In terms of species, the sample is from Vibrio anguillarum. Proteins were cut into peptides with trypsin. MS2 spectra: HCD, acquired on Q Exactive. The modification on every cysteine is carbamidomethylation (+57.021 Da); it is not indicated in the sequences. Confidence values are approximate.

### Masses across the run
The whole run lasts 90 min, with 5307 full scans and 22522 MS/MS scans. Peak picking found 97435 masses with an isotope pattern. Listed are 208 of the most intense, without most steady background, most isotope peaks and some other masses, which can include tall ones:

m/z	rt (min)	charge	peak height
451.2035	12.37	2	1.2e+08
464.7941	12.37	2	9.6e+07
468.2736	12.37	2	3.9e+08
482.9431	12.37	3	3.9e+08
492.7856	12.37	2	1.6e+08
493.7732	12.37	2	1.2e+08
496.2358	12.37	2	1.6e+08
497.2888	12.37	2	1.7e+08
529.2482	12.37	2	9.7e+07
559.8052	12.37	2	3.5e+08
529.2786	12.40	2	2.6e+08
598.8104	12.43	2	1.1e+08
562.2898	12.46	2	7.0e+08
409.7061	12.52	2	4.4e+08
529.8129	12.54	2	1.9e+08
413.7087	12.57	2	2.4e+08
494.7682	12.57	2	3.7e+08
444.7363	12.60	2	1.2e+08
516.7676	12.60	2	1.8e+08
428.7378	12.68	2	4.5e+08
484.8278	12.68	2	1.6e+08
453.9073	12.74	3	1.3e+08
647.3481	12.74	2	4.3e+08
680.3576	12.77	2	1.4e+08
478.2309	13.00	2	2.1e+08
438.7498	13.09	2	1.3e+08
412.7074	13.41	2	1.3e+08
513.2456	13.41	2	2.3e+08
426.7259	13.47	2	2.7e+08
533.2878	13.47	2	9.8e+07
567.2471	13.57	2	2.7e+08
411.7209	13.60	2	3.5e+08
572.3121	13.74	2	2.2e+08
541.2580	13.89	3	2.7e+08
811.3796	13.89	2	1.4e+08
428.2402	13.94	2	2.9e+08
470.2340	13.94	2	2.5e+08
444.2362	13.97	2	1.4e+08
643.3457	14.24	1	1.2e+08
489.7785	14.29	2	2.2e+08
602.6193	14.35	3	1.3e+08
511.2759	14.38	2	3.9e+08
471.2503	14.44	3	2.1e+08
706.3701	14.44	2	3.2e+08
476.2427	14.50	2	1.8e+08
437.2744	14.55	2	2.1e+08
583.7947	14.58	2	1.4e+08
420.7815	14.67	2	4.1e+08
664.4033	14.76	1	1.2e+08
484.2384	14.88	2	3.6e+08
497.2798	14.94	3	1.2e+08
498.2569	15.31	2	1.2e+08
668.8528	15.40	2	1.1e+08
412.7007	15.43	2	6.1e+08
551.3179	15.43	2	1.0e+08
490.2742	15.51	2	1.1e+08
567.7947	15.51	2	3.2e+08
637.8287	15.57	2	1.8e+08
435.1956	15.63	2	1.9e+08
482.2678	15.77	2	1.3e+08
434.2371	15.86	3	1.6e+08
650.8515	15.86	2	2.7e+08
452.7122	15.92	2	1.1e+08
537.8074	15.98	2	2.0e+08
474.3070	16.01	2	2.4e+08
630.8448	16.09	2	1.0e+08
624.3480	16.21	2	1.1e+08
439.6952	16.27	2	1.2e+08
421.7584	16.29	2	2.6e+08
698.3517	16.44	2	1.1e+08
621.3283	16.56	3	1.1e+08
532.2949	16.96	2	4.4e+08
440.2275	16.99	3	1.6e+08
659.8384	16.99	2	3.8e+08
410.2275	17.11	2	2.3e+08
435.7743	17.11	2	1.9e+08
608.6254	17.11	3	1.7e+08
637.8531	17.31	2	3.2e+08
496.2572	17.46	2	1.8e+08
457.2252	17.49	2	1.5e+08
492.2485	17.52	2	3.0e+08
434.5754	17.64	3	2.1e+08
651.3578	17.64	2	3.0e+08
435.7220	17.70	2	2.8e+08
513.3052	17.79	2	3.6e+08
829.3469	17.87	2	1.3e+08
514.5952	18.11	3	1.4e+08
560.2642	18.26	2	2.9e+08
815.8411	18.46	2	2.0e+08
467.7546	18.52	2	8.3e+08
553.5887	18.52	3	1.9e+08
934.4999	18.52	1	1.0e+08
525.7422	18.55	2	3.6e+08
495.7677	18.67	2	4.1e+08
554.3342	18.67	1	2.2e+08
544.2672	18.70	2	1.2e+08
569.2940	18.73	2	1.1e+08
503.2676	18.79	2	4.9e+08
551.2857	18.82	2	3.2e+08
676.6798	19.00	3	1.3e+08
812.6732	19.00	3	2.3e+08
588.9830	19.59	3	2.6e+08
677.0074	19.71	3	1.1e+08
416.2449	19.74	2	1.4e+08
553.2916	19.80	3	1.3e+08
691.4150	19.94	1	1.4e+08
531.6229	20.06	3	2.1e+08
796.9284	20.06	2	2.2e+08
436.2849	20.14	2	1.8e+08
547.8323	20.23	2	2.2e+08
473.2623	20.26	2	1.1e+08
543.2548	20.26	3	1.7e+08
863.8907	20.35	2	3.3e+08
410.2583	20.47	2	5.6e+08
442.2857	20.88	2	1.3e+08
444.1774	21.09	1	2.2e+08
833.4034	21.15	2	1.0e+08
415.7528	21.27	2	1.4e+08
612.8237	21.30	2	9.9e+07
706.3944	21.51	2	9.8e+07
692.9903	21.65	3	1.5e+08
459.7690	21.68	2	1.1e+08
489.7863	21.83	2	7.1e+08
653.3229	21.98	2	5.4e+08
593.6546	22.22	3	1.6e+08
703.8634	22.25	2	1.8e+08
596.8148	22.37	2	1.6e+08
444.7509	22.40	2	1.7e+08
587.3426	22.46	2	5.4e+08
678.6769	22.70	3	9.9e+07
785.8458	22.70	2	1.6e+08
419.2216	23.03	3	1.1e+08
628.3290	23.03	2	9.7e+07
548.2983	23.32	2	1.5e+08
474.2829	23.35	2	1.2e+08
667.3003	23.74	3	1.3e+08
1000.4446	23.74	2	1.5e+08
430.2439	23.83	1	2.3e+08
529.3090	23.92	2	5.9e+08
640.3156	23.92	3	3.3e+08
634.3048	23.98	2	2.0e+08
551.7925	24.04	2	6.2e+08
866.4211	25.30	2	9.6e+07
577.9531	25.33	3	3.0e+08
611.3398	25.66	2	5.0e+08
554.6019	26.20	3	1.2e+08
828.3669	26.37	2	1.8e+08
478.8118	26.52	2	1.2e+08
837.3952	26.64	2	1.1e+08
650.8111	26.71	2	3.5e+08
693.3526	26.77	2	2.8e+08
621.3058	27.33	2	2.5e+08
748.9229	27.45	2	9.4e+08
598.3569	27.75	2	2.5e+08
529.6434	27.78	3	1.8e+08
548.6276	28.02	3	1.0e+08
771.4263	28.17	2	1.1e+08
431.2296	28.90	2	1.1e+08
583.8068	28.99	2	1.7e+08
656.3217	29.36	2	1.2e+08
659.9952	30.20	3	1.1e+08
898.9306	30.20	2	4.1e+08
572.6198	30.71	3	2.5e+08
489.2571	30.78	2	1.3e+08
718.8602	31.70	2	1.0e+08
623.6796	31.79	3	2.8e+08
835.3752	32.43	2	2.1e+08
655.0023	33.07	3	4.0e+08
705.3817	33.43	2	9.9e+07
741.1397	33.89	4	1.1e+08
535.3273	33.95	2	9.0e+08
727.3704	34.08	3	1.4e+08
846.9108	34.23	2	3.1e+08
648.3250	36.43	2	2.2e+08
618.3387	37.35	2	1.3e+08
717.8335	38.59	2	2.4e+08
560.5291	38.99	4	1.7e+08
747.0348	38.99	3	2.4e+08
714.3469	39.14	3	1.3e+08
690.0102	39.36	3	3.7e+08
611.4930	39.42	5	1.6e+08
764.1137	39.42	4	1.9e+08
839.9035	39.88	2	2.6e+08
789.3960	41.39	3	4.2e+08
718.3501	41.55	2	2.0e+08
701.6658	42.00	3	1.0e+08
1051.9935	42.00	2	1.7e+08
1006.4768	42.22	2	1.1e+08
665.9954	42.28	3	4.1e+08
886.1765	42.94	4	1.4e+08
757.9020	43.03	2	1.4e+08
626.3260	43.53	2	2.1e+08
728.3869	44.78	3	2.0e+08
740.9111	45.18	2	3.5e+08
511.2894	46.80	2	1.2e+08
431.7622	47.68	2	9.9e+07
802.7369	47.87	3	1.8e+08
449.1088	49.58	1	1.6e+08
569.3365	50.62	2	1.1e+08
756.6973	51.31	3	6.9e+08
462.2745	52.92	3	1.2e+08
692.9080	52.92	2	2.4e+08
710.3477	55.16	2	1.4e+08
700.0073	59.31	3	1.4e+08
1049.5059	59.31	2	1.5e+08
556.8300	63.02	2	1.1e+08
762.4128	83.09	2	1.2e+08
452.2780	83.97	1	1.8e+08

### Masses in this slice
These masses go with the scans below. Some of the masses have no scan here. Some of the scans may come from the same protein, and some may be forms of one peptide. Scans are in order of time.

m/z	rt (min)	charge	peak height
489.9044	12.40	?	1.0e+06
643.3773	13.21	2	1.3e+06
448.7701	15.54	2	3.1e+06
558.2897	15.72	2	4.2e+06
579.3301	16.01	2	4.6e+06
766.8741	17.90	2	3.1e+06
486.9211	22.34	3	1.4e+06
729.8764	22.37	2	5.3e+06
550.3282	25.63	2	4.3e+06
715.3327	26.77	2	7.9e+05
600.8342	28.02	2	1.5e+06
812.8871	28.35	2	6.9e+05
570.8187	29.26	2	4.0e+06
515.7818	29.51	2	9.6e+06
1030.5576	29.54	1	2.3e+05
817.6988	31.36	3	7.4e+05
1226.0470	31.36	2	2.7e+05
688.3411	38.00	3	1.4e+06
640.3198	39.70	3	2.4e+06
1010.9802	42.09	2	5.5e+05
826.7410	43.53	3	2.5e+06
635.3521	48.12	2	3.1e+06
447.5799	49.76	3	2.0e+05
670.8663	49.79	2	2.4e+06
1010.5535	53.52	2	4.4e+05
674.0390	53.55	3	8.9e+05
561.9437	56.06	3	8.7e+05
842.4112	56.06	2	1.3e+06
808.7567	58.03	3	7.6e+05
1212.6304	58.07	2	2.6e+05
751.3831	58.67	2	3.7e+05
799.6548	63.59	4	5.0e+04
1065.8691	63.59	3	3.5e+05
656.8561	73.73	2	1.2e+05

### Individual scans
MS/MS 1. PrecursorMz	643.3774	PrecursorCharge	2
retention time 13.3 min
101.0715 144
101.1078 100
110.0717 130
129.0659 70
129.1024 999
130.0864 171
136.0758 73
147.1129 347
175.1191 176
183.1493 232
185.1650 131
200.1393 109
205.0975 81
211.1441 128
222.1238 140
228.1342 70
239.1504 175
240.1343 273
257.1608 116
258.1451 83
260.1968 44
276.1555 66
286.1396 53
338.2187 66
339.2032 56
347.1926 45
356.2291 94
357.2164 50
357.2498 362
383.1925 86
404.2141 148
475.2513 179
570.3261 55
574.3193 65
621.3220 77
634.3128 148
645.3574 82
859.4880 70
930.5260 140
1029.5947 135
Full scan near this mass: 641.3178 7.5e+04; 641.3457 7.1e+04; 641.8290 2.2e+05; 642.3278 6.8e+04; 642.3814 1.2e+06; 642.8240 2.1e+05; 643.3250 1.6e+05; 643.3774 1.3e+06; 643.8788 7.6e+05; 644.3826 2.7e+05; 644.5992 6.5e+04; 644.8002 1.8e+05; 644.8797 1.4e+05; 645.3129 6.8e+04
Peptide: KQVATLAVAGAEK
Confidence: 0.99
Annotation:
ion	m/z
y1-H2O	129.1024
y1	147.1129
b2-NH3	240.1343
y5	475.2513
b2-H2O	239.1504
y1-NH3	130.0864
y4	404.2141
Q immonium	101.0715
y10	930.5260
y11	1029.5947
b2	257.1608
int QV-CO	200.1393
a1	101.1078
b3	356.2291
y2-H2O	258.1451
y7	645.3574
y9	859.4880
int AG	129.0659
int QV	228.1342
b3-H2O	338.2187
y2	276.1555
y6	574.3193
b3-NH3	339.2032
b12 2+	570.3261
int ATLA	357.2164
y3	347.1926

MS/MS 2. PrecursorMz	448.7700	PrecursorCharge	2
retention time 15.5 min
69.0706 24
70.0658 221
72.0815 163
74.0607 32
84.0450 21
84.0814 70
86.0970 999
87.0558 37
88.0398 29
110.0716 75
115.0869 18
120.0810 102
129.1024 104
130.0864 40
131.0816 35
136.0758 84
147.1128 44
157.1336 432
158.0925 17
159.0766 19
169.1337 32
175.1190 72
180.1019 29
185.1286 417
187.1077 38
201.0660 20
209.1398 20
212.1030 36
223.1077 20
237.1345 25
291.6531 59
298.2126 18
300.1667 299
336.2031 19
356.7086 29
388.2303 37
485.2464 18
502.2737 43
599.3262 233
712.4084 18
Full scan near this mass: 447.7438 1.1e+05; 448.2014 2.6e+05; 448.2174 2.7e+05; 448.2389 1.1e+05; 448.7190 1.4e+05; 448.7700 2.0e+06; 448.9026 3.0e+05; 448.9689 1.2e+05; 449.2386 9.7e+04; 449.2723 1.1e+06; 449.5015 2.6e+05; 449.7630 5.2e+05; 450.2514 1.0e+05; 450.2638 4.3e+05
Peptide: AIIPNGGVR
Confidence: 0.99
Annotation:
ion	m/z
L/I immonium	86.0970
a2	157.1336
b2	185.1286
y6 2+	300.1667
y6	599.3262
P immonium	70.0658
V immonium	72.0815
y1	175.1190
y6-NH3 2+	291.6531
y5	502.2737
N immonium	87.0558
y4	388.2303
int PN	212.1030
y7 2+	356.7086
b3	298.2126
y7	712.4084
y5-NH3	485.2464
y1-NH3	158.0925

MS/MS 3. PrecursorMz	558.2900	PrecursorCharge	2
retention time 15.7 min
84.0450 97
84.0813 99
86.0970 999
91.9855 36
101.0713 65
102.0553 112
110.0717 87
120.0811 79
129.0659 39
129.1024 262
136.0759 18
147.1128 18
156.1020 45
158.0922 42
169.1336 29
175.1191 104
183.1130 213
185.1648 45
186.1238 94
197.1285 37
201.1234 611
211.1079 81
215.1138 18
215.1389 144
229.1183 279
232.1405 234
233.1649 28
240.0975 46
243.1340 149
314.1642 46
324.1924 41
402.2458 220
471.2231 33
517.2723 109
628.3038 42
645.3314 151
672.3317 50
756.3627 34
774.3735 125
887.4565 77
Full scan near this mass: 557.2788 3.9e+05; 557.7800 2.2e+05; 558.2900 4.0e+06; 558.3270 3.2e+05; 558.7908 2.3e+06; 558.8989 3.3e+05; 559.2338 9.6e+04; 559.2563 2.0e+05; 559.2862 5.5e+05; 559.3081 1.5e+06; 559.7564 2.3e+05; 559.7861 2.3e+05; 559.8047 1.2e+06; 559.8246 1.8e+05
Peptide: EVLEQDGLGR
Confidence: 0.99
Annotation:
ion	m/z
L/I immonium	86.0970
a2	201.1234
b2	229.1183
y2	232.1405
y4	402.2458
y6	645.3314
int LE	243.1340
int LE-CO	215.1389
y7	774.3735
a1	102.0553
y5	517.2723
y1	175.1191
E-H2O immonium	84.0450
b2-H2O	211.1079
y8	887.4565
Q immonium	101.0713
y6-H2O 2+	314.1642
y6-NH3	628.3038
y1-NH3	158.0922
b3-H2O	324.1924
y7-H2O	756.3627
y2-NH3	215.1138

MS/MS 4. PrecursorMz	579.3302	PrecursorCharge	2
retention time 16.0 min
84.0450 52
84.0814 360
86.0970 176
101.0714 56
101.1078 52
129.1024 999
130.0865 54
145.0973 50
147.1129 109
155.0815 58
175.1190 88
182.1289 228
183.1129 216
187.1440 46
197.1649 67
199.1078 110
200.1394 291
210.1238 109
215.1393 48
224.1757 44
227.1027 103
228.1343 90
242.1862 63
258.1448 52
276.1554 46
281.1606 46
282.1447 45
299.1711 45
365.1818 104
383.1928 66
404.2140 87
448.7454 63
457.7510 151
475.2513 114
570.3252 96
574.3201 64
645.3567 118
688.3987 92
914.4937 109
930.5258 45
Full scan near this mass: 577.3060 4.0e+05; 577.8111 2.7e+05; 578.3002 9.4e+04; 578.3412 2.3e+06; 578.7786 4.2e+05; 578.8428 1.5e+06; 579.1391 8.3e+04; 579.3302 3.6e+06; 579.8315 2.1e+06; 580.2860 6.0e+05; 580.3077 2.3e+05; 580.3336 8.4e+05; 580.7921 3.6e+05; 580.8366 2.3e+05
Relative to scan 1, this peptide measures about 128.09 Da lighter. Shared peaks include scan 1's y1, y2, y4, y5, y6, y7 and y10. Shifted by that mass: that scan's b3 to 228.1343 (b2 here).
Peptide: QVATLAVAGAEK
Confidence: 0.99
Annotation:
ion	m/z
y1-H2O	129.1024
K-NH3 immonium	84.0814
a2	200.1394
L/I immonium	86.0970
y7	645.3567
y5	475.2513
y1	147.1129
b2-H2O	210.1238
precursor-H2O 2+	570.3252
b2	228.1343
y4	404.2140
b4-NH3	383.1928
y6	574.3201
a1	101.0714
y1-NH3	130.0865
K immonium	101.1078
E-H2O immonium	84.0450
y2-H2O	258.1448
b3-H2O	281.1606
y2	276.1554
b3-NH3	282.1447
b3	299.1711
y10	930.5258

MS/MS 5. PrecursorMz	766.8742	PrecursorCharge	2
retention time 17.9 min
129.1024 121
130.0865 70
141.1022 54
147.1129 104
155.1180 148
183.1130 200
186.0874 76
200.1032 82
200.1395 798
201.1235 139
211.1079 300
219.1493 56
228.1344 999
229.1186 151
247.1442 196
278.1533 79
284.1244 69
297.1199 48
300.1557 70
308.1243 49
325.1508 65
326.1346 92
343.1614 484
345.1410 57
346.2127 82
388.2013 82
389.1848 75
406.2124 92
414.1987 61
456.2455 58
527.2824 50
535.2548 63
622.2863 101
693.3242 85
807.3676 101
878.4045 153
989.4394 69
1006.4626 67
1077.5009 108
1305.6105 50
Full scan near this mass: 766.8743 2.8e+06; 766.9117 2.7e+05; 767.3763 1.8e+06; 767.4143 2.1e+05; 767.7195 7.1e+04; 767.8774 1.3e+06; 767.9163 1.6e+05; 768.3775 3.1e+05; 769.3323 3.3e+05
Peptide: NLDLAQANASEQMK
Confidence: 0.99
Annotation:
ion	m/z
b2	228.1344
a2	200.1395
b3	343.1614
b2-NH3	211.1079
y8	878.4045
int LD	229.1186
int LD-CO	201.1235
y1-H2O	129.1024
y10	1077.5009
y1	147.1129
y5	622.2863
y7	807.3676
b3-NH3	326.1346
y3	406.2124
y6	693.3242
int AQ	200.1032
y3-H2O	388.2013
y2	278.1533
int AN	186.0874
y3-NH3	389.1848
y1-NH3	130.0865
int DLA	300.1557
y9-NH3	989.4394
y9	1006.4626
b3-H2O	325.1508
y4	535.2548
b4	456.2455
int SEQ	345.1410
b5	527.2824
y12	1305.6105

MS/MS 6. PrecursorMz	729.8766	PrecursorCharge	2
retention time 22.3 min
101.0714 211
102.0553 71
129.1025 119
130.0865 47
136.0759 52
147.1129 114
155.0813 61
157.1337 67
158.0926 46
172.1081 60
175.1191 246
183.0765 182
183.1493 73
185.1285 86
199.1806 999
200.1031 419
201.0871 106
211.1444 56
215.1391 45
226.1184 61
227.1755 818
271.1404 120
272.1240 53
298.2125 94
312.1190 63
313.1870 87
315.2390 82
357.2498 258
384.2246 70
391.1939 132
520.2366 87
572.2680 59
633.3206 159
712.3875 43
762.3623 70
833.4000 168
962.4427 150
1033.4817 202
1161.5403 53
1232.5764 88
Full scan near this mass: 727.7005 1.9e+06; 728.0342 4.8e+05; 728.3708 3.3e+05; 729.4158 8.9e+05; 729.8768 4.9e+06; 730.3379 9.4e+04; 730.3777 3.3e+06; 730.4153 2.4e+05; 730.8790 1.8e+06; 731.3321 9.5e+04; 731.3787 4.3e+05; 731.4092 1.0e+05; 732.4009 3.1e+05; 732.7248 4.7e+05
Peptide: ILAQAEAELESER
Confidence: 0.99
Annotation:
ion	m/z
a2	199.1806
b2	227.1755
int AQ	200.1031
y1	175.1191
Q immonium	101.0714
y9	1033.4817
int AE-H2O	183.0765
y7	833.4000
y5	633.3206
y8	962.4427
y3	391.1939
int AQA	271.1404
int AE	201.0871
b3	298.2125
y11	1232.5764
int LAQ	313.1870
y4	520.2366
int LA	185.1285
E immonium	102.0553
y6	762.3623
int LAQA	384.2246
int LA-CO	157.1337
int AQ-CO	172.1081
y10-H2O 2+	572.2680
int AEA	272.1240
y10	1161.5403
y1-NH3	158.0926

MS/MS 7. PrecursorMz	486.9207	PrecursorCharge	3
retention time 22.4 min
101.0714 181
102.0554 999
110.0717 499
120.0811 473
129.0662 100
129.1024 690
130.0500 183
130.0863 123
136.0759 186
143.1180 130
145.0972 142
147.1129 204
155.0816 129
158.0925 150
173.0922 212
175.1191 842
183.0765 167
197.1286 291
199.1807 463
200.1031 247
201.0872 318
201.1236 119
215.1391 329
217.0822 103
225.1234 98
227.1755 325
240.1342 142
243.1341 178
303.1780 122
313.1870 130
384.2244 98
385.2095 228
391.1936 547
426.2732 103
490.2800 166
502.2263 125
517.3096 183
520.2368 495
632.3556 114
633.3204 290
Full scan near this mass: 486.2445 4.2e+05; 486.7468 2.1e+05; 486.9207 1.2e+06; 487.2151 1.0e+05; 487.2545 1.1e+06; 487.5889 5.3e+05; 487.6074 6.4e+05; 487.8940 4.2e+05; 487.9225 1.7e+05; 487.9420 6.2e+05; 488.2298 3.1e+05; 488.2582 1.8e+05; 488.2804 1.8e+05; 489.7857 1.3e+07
The same neutral mass as scan 6, in a different charge state and at about the same time. The peaks in common include scan 6's b2, y1, y3, y4 and y5.
Peptide: ILAQAEAELESER
Confidence: 0.99
Annotation:
ion	m/z
E immonium	102.0554
y1	175.1191
y3	391.1936
y4	520.2368
a2	199.1807
b2	227.1755
y5	633.3204
Q immonium	101.0714
y1-NH3	158.0925
int LAQ	313.1870
y4-H2O	502.2263
b4	426.2732
int LAQA	384.2244

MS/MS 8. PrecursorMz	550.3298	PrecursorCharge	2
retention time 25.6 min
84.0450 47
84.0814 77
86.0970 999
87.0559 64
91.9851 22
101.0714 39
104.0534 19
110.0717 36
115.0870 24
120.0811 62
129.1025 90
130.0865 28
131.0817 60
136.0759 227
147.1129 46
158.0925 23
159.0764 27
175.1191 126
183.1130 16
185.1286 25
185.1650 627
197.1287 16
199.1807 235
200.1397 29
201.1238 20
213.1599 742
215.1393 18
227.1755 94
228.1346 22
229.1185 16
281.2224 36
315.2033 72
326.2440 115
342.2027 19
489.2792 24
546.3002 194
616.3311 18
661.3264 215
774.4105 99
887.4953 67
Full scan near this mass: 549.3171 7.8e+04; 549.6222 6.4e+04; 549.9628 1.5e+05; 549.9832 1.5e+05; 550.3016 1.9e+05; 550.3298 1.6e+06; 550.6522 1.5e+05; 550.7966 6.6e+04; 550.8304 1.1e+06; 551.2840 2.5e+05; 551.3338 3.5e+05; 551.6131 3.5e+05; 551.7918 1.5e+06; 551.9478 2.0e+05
Peptide: VLLIDGGGSLR
Confidence: 0.99
Annotation:
ion	m/z
L/I immonium	86.0970
b2	213.1599
a2	185.1650
int LL-CO	199.1807
y7	661.3264
y6	546.3002
y1	175.1191
b3	326.2440
y8	774.4105
int LL	227.1755
y9	887.4953
y5	489.2792
y1-NH3	158.0925
int SL	201.1238
int LID	342.2027
int SL-H2O	183.1130
int ID	229.1185

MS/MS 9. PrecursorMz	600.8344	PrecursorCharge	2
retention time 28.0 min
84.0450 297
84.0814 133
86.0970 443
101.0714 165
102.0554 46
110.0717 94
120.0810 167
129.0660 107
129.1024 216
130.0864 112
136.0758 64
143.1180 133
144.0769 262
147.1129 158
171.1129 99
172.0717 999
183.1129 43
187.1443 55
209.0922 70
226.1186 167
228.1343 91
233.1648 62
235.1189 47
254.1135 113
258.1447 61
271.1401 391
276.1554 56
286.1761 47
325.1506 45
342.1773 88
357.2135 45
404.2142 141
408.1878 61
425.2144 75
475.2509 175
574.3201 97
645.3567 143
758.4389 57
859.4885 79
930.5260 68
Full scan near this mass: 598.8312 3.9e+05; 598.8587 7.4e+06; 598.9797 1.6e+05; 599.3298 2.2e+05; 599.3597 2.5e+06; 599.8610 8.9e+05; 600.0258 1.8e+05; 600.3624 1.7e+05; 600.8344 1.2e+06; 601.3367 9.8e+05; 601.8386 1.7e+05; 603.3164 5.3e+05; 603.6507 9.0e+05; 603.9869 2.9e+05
Compared with scan 4, the neutral mass is about 43.01 Da heavier. Shared peaks include scan 4's y1, y2, y4, y5, y6, y7 and y10. Moved by the same mass: that scan's b2 to 271.1401, b3 to 342.1773.
Peptide: (+43.01)-QVATLAVAGAEK
Confidence: 0.85
Alternatives: none of these (prob. 0.15)
Annotation:
ion	m/z
b1	172.0717
L/I immonium	86.0970
b2	271.1401
E-H2O immonium	84.0450
a1	144.0769
y1-H2O	129.1024
y5	475.2509
Q immonium	101.0714
y1	147.1129
y7	645.3567
y4	404.2142
int VA-CO	143.1180
K-NH3 immonium	84.0814
b2-NH3	254.1135
y1-NH3	130.0864
int AG	129.0660
int VA	171.1129
y6	574.3201
int VAG	228.1343
b3	342.1773
y9	859.4885
b4-H2O	425.2144
y10	930.5260
y2-H2O	258.1447
y8	758.4389
y2	276.1554
int ATL	286.1761
E immonium	102.0554
b3-NH3	325.1506
int ATLA	357.2135

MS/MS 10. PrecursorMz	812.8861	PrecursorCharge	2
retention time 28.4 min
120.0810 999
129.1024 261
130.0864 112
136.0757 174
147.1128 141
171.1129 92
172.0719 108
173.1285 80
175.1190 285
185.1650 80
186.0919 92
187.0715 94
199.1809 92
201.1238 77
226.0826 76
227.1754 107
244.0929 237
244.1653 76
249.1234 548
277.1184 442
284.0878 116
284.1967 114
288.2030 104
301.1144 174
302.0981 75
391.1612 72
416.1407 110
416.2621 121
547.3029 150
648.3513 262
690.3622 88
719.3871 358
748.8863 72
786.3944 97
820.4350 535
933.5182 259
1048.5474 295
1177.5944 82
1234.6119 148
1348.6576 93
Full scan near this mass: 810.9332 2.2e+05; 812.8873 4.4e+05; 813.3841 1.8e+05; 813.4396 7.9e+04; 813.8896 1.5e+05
Peptide: FENGEDLTATMQLR
Confidence: 0.99
Annotation:
ion	m/z
F immonium	120.0810
a2	249.1234
y7	820.4350
b2	277.1184
y6	719.3871
y9	1048.5474
y1	175.1190
y5	648.3513
y8	933.5182
int EN	244.0929
int ENG	301.1144
y4	547.3029
y11	1234.6119
y3	416.2621
int GED-H2O	284.0878
int NGED	416.1407
int NG	172.0719
y2	288.2030
int GE	187.0715
y12	1348.6576
y10	1177.5944
int EN-H2O	226.0826
int GED	302.0981
b3	391.1612

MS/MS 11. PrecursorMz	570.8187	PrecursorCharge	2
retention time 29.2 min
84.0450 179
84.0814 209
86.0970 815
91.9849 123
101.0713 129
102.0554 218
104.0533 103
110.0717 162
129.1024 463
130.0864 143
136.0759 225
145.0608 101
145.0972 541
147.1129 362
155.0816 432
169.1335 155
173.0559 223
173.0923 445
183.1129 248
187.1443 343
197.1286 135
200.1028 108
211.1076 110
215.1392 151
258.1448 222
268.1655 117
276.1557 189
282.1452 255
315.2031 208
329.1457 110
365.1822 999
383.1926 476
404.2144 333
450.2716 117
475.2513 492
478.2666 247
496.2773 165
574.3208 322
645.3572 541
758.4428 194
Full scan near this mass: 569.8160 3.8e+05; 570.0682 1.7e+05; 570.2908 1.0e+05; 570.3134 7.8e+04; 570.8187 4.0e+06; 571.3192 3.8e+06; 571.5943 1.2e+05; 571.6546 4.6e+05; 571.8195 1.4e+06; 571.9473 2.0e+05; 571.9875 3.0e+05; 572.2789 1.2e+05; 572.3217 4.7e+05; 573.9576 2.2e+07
Relative to scan 4, this peptide measures about 17.02 Da lighter. Shared peaks include that scan's y1, y2, y4, y5, y6 and y7. Shifted by that mass: that scan's b2 to 211.1076, b3 to 282.1452.
Peptide: (-17.03)-QVATLAVAGAEK
Confidence: 0.99
Annotation:
ion	m/z
b4-H2O	365.1822
L/I immonium	86.0970
y7	645.3572
int AT-CO	145.0972
y5	475.2513
b4	383.1926
y1-H2O	129.1024
int AT	173.0923
int AT-H2O	155.0816
y1	147.1129
int TL-CO	187.1443
y4	404.2144
y6	574.3208
b3	282.1452
a2	183.1129
b5-H2O	478.2666
y2-H2O	258.1448
E immonium	102.0554
K-NH3 immonium	84.0814
y8	758.4428
y2	276.1557
a1	84.0450
b5	496.2773
int TL	215.1392
y1-NH3	130.0864
int TL-H2O	197.1286
Q immonium	101.0713
b2	211.1076
int AGAE	329.1457
int AGA	200.1028

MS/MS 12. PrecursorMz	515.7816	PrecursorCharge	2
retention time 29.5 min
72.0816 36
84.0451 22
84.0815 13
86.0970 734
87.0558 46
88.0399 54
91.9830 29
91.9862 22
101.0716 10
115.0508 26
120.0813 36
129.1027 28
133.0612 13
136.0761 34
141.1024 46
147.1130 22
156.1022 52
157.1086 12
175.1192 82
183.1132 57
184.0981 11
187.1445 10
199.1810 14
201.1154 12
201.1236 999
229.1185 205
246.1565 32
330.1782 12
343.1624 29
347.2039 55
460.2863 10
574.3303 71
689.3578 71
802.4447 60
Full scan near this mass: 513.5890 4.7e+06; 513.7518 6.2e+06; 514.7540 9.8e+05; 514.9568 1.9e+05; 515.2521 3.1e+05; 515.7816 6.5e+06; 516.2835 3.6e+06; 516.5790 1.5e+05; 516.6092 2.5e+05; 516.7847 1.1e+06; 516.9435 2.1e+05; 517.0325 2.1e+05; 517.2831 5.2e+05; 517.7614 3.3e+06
Peptide: DILDNITAR
Confidence: 0.99
Annotation:
ion	m/z
a2	201.1236
L/I immonium	86.0970
b2	229.1185
y1	175.1192
y6	689.3578
y5	574.3303
y7	802.4447
y3	347.2039
a1	88.0399
N immonium	87.0558
y2	246.1565
int LDN	343.1624
y3-NH3	330.1782
y1-H2O	157.1086
y4	460.2863

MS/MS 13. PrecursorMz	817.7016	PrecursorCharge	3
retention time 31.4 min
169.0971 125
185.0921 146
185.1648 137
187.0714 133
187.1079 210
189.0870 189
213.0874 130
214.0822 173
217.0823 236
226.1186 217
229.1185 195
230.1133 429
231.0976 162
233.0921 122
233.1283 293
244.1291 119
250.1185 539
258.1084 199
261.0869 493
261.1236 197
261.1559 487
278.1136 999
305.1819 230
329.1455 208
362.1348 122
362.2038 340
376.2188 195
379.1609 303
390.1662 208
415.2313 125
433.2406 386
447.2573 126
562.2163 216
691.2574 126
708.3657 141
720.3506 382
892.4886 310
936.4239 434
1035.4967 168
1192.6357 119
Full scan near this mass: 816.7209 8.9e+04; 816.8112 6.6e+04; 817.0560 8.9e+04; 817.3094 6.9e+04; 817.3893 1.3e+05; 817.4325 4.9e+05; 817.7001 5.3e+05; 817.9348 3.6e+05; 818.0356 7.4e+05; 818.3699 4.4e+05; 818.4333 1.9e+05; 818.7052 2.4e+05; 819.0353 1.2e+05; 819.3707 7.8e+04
Peptide: NYTPYEGDESFLVSEGTEATNK
Confidence: 0.90
Annotation:
ion	m/z
b2	278.1136
a2	250.1185
b2-NH3	261.0869
y2	261.1559
y9	936.4239
y4	433.2406
y7	720.3506
y3	362.2038
b3	379.1609
int PY-CO	233.1283
int ES	217.0823
int PYEGD	562.2163
int VS	187.1079
int PYE	390.1662
int PY	261.1236
int ES-CO	189.0870
y10	1035.4967
int TE	231.0976
int EG	187.0714
int TE-H2O	213.0874
int PYEGDE	691.2574
int SFLV	447.2573
y4-H2O	415.2313
int VS-H2O	169.0971
b3-NH3	362.1348
y2-NH3	244.1291

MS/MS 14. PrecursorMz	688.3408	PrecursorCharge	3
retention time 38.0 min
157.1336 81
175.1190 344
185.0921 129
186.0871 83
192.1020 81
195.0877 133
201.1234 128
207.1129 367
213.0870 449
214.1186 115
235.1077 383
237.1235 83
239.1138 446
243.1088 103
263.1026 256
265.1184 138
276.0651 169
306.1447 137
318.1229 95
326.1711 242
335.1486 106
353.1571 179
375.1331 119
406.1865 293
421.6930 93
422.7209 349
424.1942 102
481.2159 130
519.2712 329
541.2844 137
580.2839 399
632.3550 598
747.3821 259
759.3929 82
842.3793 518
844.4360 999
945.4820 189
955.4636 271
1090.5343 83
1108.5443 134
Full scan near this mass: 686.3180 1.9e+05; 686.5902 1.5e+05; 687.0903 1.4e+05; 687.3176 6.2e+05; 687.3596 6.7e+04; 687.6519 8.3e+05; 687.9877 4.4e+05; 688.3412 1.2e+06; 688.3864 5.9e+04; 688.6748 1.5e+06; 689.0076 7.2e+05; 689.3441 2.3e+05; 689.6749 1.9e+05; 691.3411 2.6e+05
Peptide: THNAGVFDIYTPDILACR
Confidence: 0.99
Annotation:
ion	m/z
y7	844.4360
y5	632.3550
b8	842.3793
int PD	213.0870
b2	239.1138
b6	580.2839
int FD-CO	235.1077
y7 2+	422.7209
y1	175.1190
y4	519.2712
y3	406.1865
b9	955.4636
y6	747.3821
int FD	263.1026
int PDI	326.1711
y8	945.4820
b3	353.1571
int YT	265.1184
y9	1108.5443
b5	481.2159
int PD-CO	185.0921
y2	335.1486
int NAG	243.1088
b4	424.1942
y2-NH3	318.1229
b8 2+	421.6930
int NA	186.0871
y9-H2O	1090.5343
int YT-CO	237.1235

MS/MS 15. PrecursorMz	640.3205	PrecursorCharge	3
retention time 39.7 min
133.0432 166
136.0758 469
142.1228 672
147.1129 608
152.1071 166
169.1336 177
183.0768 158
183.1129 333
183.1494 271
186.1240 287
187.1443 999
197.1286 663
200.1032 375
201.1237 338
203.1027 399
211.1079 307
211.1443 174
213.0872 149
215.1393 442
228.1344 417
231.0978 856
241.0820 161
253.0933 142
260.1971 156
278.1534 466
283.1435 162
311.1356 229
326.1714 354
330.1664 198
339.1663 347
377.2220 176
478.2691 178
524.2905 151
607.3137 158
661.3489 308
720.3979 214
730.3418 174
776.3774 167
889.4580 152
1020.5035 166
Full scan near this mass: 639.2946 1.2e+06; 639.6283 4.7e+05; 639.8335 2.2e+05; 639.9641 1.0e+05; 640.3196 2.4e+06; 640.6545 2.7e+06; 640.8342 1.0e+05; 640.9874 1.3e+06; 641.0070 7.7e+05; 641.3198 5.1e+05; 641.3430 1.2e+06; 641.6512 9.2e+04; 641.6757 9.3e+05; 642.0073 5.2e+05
Peptide: ITEVQAQEMIDHFVMK
Confidence: 0.99
Annotation:
ion	m/z
a2	187.1443
b2-H2O	197.1286
y1	147.1129
y2	278.1534
b2	215.1393
b3-H2O	326.1714
y5	661.3489
int TEV	330.1664
y3	377.2220
y12-NH3 2+	730.3418
y6	776.3774
y8	1020.5035
y7	889.4580
y4	524.2905

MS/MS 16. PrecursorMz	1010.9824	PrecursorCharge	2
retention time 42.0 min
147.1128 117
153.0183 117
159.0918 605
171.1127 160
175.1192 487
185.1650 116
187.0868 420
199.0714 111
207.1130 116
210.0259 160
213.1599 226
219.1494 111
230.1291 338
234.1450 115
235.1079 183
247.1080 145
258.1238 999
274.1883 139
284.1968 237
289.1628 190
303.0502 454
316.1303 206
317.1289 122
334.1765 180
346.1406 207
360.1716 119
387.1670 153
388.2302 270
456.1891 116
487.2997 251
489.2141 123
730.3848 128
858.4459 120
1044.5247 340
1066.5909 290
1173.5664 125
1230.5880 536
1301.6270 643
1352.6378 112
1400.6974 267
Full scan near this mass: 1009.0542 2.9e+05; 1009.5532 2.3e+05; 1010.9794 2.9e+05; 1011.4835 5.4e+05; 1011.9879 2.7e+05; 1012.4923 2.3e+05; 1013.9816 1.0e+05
Peptide: AWESFVAGEWQNEVNVR
Confidence: 0.99
Annotation:
ion	m/z
b2	258.1238
y11	1301.6270
W immonium	159.0918
y10	1230.5880
y1	175.1192
y8	1044.5247
a2	230.1291
y3	388.2302
y12	1400.6974
y4	487.2997
int WE	316.1303
int SF	235.1079
int SFV	334.1765
int VA	171.1127
b3	387.1670
y2	274.1883
y6	730.3848
y9	1173.5664
y7	858.4459
int SF-CO	207.1130
b4-H2O	456.1891

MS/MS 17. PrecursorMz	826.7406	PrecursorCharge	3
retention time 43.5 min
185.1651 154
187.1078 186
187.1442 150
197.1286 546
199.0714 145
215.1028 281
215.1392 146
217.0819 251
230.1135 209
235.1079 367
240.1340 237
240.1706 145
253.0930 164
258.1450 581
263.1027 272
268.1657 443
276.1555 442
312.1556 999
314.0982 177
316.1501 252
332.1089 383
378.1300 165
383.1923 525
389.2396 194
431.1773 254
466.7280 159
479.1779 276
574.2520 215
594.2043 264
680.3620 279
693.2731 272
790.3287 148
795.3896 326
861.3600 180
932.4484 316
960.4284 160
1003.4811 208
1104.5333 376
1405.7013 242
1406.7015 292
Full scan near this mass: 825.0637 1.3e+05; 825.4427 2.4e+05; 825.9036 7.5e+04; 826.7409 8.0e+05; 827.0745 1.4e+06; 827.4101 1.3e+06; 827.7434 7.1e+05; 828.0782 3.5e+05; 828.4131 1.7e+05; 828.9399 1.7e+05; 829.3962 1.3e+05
Peptide: APVDFDTDVISTITAHDAGYIEK
Confidence: 0.99
Annotation:
ion	m/z
int PVD	312.1556
y2-H2O	258.1450
int PV	197.1286
b4	383.1923
b3	268.1657
y2	276.1555
int DTD	332.1089
y10	1104.5333
int DF-CO	235.1079
y7	795.3896
y8	932.4484
y13 13C	1406.7015
int VD	215.1028
y6	680.3620
int DFDT	479.1779
int DF	263.1027
int DTDV	431.1773
int TDV	316.1501
int DT	217.0819
y13	1405.7013
int PVDFD	574.2520
y9	1003.4811
y3	389.2396
int VD-CO	187.1078
b8	861.3600
int DTD-H2O	314.0982
int DFD	378.1300
int HD	253.0930
b9	960.4284
y8 2+	466.7280
int TI-CO	187.1442
int TI	215.1392
a3	240.1706
int DT-H2O	199.0714

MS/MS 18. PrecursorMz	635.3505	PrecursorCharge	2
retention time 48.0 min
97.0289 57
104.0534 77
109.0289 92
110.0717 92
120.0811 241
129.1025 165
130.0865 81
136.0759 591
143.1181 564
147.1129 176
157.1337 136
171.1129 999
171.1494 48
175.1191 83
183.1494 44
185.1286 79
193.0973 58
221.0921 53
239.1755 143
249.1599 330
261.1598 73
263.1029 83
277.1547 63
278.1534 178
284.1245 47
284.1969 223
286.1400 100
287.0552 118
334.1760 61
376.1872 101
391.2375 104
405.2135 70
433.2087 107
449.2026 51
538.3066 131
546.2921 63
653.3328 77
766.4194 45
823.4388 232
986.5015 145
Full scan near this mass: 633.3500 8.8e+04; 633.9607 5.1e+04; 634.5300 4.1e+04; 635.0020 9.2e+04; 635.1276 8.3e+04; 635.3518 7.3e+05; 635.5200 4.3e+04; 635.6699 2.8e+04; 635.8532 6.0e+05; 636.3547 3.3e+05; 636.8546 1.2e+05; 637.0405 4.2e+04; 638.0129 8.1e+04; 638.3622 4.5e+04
Peptide: VALYGIDFLMK
Confidence: 0.99
Annotation:
ion	m/z
b2	171.1129
Y immonium	136.0759
a2	143.1181
int LY-CO	249.1599
F immonium	120.0811
y7	823.4388
b3	284.1969
y2	278.1534
y1	147.1129
y1-H2O	129.1025
y8	986.5015
int AL-CO	157.1337
y4	538.3066
int GIDF	433.2087
y3	391.2375
int IDF	376.1872
int GID	286.1400
int DF	263.1029
y1-NH3	130.0865
int AL	185.1286
y5	653.3328
M immonium	104.0534
int FL	261.1598
int ALYG	405.2135
int LY	277.1547
int LYG	334.1760
int YG-CO	193.0973
int YG	221.0921
int YGID	449.2026
y6	766.4194

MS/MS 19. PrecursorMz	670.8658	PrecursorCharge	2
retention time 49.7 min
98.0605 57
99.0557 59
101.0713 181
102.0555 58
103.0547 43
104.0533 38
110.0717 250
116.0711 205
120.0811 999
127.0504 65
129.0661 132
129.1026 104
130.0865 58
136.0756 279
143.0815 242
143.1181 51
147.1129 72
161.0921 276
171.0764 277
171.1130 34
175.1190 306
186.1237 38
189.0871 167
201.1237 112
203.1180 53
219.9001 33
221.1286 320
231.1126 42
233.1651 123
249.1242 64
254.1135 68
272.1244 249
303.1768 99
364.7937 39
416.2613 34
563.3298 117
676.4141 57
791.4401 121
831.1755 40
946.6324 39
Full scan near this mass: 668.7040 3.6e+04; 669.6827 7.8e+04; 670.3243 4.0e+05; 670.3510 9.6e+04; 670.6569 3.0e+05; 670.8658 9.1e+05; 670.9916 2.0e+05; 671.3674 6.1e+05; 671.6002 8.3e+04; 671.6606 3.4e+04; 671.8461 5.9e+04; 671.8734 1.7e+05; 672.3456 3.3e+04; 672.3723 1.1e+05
Peptide: TSTFLDIFIQR
Confidence: 0.99
Annotation:
ion	m/z
F immonium	120.0811
int TF-CO	221.1286
y1	175.1190
b2-H2O	171.0764
a2	161.0921
b3-H2O	272.1244
Q immonium	101.0713
b2	189.0871
y6	791.4401
y4	563.3298
y2	303.1768
int TF	249.1242
y5	676.4141
int TF-H2O	231.1126
y3	416.2613

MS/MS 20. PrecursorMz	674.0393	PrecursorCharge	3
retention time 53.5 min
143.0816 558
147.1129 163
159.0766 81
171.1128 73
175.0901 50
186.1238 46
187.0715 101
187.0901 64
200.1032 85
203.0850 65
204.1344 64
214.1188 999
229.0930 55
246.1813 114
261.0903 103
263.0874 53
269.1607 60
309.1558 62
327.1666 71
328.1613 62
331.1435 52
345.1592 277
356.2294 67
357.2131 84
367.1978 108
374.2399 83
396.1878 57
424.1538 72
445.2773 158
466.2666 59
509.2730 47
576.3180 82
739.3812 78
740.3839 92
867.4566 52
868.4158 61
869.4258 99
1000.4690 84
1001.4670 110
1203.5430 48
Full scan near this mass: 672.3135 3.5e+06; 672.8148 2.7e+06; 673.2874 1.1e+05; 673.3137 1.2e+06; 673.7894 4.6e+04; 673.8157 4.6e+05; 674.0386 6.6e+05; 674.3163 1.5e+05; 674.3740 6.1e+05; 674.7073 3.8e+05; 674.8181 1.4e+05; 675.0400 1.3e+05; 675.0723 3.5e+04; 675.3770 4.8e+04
Peptide: DAIPTQSILTITSNVVYGK
Confidence: 0.90
Annotation:
ion	m/z
y1	147.1129
y3	367.1978
b2	187.0715
a2	159.0766
y2	204.1344
y4	466.2666
y8	867.4566
y2-H2O	186.1238

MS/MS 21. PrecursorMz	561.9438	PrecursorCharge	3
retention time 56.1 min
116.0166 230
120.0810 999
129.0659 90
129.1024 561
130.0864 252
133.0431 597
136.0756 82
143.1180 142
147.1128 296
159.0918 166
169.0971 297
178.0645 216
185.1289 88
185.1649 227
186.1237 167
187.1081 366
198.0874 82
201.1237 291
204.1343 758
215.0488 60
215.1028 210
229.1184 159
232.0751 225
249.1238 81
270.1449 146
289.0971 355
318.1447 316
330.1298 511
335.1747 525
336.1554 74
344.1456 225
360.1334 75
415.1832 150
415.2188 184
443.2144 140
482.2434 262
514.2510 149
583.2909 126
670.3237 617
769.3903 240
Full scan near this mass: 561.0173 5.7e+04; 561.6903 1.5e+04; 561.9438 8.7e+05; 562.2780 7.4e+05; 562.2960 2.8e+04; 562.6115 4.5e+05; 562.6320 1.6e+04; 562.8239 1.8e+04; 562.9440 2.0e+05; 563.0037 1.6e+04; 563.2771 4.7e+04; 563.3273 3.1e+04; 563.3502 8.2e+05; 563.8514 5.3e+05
Peptide: VDDIACQLVSTFMGK
Confidence: 0.99
Annotation:
ion	m/z
F immonium	120.0810
y2	204.1343
y6	670.3237
C(cam) immonium	133.0431
y1-H2O	129.1024
y3	335.1747
b3	330.1298
a2	187.1081
int CQ	289.0971
y3-NH3	318.1447
y1	147.1128
int DI-CO	201.1237
y4	482.2434
y1-NH3	130.0864
y7	769.3903
int DDI	344.1456
int AC	232.0751
b2	215.1028
a4	415.2188
y2-H2O	186.1237
int DI	229.1184
int DDIA	415.1832
b5	514.2510
b4	443.2144
y5	583.2909
int IA	185.1289
int TF	249.1238
int ACQ	360.1334
int STF	336.1554

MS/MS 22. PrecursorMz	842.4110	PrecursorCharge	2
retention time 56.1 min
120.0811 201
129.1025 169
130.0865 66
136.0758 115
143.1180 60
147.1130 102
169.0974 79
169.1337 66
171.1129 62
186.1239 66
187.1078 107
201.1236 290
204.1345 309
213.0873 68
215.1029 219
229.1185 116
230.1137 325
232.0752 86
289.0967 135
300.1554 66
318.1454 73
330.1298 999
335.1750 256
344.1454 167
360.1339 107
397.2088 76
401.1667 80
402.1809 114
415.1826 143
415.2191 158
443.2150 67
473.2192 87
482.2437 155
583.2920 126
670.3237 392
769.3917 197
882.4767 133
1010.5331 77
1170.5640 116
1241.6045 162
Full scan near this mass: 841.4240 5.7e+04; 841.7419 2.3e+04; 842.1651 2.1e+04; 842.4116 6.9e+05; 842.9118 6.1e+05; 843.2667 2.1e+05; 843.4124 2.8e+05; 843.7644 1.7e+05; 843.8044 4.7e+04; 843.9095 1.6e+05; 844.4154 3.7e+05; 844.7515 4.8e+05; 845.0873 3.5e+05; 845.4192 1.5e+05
The same neutral mass as scan 21, at another charge and at about the same time. The peaks in common include that scan's b4, y1, y2, y3, y4, y5, y6 and y7.
Peptide: VDDIACQLVSTFMGK
Confidence: 0.99
Annotation:
ion	m/z
b3	330.1298
y6	670.3237
y2	204.1345
int DI-CO	201.1236
y3	335.1750
b2	215.1029
F immonium	120.0811
y7	769.3917
y1-H2O	129.1025
int DDI	344.1454
y11	1241.6045
a4	415.2191
y4	482.2437
int DDIA	415.1826
int CQ	289.0967
y8	882.4767
y5	583.2920
int DI	229.1185
y10	1170.5640
int CQL	402.1809
a2	187.1078
int ACQ	360.1339
y1	147.1130
int IACQ	473.2192
int AC	232.0752
y9	1010.5331
y3-NH3	318.1454
b4	443.2150
y2-H2O	186.1239
int DIA	300.1554
y1-NH3	130.0865

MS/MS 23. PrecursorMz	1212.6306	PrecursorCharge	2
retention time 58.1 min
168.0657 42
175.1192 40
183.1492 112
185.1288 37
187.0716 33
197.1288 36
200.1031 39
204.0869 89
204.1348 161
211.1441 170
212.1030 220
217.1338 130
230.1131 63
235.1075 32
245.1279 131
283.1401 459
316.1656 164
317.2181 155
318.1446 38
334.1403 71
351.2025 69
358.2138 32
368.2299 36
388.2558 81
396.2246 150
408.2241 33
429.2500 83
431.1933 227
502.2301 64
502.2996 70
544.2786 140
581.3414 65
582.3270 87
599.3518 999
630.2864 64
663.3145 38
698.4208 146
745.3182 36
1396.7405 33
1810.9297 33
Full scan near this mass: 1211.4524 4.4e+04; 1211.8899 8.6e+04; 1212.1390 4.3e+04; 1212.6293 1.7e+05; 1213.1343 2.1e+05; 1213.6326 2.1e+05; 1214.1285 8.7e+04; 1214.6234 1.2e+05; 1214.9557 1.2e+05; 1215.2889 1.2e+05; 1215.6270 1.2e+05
Peptide: LPFADAQDGISYTFSIVPNALGK
Confidence: 0.99
Annotation:
ion	m/z
y6	599.3518
int PNA	283.1401
int PFAD	431.1933
int PN	212.1030
b2	211.1441
int PFA	316.1656
y2	204.1348
y3	317.2181
int PNAL	396.2246
y7	698.4208
b5	544.2786
int PF	245.1279
int PF-CO	217.1338
a2	183.1492
y6-NH3	582.3270
b4	429.2500
y4	388.2558
int FAD	334.1403
y5	502.2996
int PFADAQ	630.2864
int PFADA	502.2301
int AQ	200.1031
int AL	185.1288
int VP	197.1288
int AD	187.0716
y13	1396.7405
b3	358.2138
int FS	235.1075

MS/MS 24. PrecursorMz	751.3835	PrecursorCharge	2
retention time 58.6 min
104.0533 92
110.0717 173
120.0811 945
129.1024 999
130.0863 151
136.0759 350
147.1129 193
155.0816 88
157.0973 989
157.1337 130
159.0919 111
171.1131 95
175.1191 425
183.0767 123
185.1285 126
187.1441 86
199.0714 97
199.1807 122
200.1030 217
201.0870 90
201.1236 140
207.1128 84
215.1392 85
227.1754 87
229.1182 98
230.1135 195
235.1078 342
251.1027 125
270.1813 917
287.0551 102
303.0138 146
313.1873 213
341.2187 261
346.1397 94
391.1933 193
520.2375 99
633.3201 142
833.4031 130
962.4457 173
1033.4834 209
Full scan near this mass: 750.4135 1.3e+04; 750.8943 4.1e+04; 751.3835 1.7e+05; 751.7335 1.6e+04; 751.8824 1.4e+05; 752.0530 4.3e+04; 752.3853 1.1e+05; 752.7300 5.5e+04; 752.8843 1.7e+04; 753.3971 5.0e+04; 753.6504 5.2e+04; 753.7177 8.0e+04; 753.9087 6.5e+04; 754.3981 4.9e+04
Compared with scan 7, this peptide measures about 43.01 Da heavier. Shared peaks include scan 7's y1, y3, y4 and y5. Shifted by that mass: scan 7's b2 to 270.1813.
Peptide: (+43.01)-ILAQAEAELESER
Confidence: 0.85
Alternatives: none of these (prob. 0.15)
Annotation:
ion	m/z
a1	129.1024
b1	157.0973
b2	270.1813
y1	175.1191
b3	341.2187
int AQ	200.1030
int LAQ	313.1873
y9	1033.4834
y3	391.1933
y8	962.4457
y5	633.3201
int LA-CO	157.1337
y7	833.4031
int LA	185.1285
int AE-H2O	183.0767
y4	520.2375
int AE	201.0870

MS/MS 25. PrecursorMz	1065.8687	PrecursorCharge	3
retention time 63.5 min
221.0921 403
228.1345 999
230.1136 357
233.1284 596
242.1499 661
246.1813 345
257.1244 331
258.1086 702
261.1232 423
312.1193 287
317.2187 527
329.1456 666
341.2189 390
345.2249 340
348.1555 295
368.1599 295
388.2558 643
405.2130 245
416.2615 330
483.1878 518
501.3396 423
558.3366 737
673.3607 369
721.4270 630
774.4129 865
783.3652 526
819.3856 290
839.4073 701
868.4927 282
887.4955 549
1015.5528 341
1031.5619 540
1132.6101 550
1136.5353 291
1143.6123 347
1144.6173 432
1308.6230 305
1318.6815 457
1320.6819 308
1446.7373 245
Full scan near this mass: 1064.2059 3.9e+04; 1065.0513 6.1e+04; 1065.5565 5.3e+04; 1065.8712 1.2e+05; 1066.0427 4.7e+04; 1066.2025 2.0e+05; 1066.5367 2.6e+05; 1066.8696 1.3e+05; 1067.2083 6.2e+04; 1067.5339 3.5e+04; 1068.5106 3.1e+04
Peptide: YGFDISRPAETAQEAIQWTYFGYLAAVK
Confidence: 0.99
Annotation:
ion	m/z
int QE	258.1086
b7	839.4073
int AQE	329.1456
int IQ	242.1499
y4	388.2558
y7	721.4270
y10	1132.6101
y9	1031.5619
y3	317.2187
b14 2+	783.3652
b4	483.1878
y11	1318.6815
y5	501.3396
b2	221.0921
int QE-CO	230.1136
y2	246.1813
b12	1308.6230
b3	368.1599
b10	1136.5353
y8	868.4927
y12	1446.7373
int GYLA	405.2130

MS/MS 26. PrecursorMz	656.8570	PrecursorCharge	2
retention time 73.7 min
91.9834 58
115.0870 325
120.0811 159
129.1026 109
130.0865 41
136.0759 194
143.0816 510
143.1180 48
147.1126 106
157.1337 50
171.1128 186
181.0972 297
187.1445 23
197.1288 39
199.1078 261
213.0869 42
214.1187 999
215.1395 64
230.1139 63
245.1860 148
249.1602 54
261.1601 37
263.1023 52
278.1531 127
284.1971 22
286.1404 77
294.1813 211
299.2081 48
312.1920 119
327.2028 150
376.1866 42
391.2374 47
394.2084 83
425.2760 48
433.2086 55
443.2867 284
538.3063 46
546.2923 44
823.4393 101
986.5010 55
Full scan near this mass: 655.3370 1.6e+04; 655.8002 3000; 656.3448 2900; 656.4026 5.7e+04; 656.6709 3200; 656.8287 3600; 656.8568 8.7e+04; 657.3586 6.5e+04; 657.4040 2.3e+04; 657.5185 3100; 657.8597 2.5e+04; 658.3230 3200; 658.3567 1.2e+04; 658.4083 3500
Against scan 18, the neutral mass is about 43.01 Da heavier. Recurring here: that scan's y1, y2, y3, y4, y7 and y8. Moved by the same mass: that scan's b2 to 214.1187, b3 to 327.2028.
Peptide: (+43.01)-VALYGIDFLMK
Confidence: 0.85
Alternatives: none of these (prob. 0.15)
Annotation:
ion	m/z
b2	214.1187
b1	143.0816
a1	115.0870
Y immonium	136.0759
int GI	171.1128
F immonium	120.0811
b3	327.2028
y2	278.1531
y1-H2O	129.1026
y1	147.1126
y7	823.4393
int GID	286.1404
int GIDF	433.2086
y8	986.5010
int DF	263.1023
int GI-CO	143.1180
a3	299.2081
y3	391.2374
y4	538.3063
int IDF	376.1866
y1-NH3	130.0865
int FL	261.1601

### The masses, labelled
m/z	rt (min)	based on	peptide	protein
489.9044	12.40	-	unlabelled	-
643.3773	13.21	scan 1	KQVATLAVAGAEK	atpF
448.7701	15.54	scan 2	AIIPNGGVR	pflB
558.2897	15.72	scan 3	EVLEQDGLGR	rraA
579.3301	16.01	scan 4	QVATLAVAGAEK	atpF
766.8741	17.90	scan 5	NLDLAQANASEQMK	atpF
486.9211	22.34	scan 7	ILAQAEAELESER	atpF
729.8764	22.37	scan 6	ILAQAEAELESER	atpF
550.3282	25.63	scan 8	VLLIDGGGSLR	rraA
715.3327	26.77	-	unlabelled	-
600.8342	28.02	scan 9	(+43.01)-QVATLAVAGAEK	atpF
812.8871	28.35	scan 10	FENGEDLTATMQLR	pflB
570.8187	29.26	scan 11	(-17.03)-QVATLAVAGAEK	atpF
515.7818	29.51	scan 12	DILDNITAR	atpF
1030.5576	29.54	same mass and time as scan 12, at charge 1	DILDNITAR	atpF
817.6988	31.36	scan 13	NYTPYEGDESFLVSEGTEATNK	a variant or close relative of pflB
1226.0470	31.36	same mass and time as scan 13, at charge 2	NYTPYEGDESFLVSEGTEATNK	a variant or close relative of pflB
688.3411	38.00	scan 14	THNAGVFDIYTPDILACR	pflB
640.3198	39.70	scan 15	ITEVQAQEMIDHFVMK	pflB
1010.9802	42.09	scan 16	AWESFVAGEWQNEVNVR	pflB
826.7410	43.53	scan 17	APVDFDTDVISTITAHDAGYIEK	pflB
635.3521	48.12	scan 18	VALYGIDFLMK	pflB
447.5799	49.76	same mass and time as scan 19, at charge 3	TSTFLDIFIQR	pflB
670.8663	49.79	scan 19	TSTFLDIFIQR	pflB
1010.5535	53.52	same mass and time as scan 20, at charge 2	DAIPTQSILTITSNVVYGK	pflB
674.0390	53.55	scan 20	DAIPTQSILTITSNVVYGK	pflB
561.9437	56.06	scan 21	VDDIACQLVSTFMGK	pflB
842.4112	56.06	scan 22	VDDIACQLVSTFMGK	pflB
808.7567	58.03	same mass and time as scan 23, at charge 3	LPFADAQDGISYTFSIVPNALGK	pflB
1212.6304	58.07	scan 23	LPFADAQDGISYTFSIVPNALGK	pflB
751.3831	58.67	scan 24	(+43.01)-ILAQAEAELESER	atpF
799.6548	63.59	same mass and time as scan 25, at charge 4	YGFDISRPAETAQEAIQWTYFGYLAAVK	pflB
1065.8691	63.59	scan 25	YGFDISRPAETAQEAIQWTYFGYLAAVK	pflB
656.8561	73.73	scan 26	(+43.01)-VALYGIDFLMK	pflB

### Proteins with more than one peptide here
- Scans 1, 4, 5, 6, 7, 9, 11, 12 and 24: 5 peptides of ATP synthase subunit b (atpF, A0A191W7F2). These scans cover residues 53-66, 101-113, 122-134 and 147-155 of its 156 residues.
- Scans 2, 10, 13, 14, 15, 16, 17, 18, 19, 20, 21, 22, 23, 25 and 26: 13 peptides of Formate acetyltransferase (pflB, A0AAW4B6L5) or of its close relatives.
- Scans 3 and 8: 2 peptides of Regulator of ribonuclease activity A (rraA, A0ABR9Z9V8). These scans cover residues 50-70 of its 173 residues.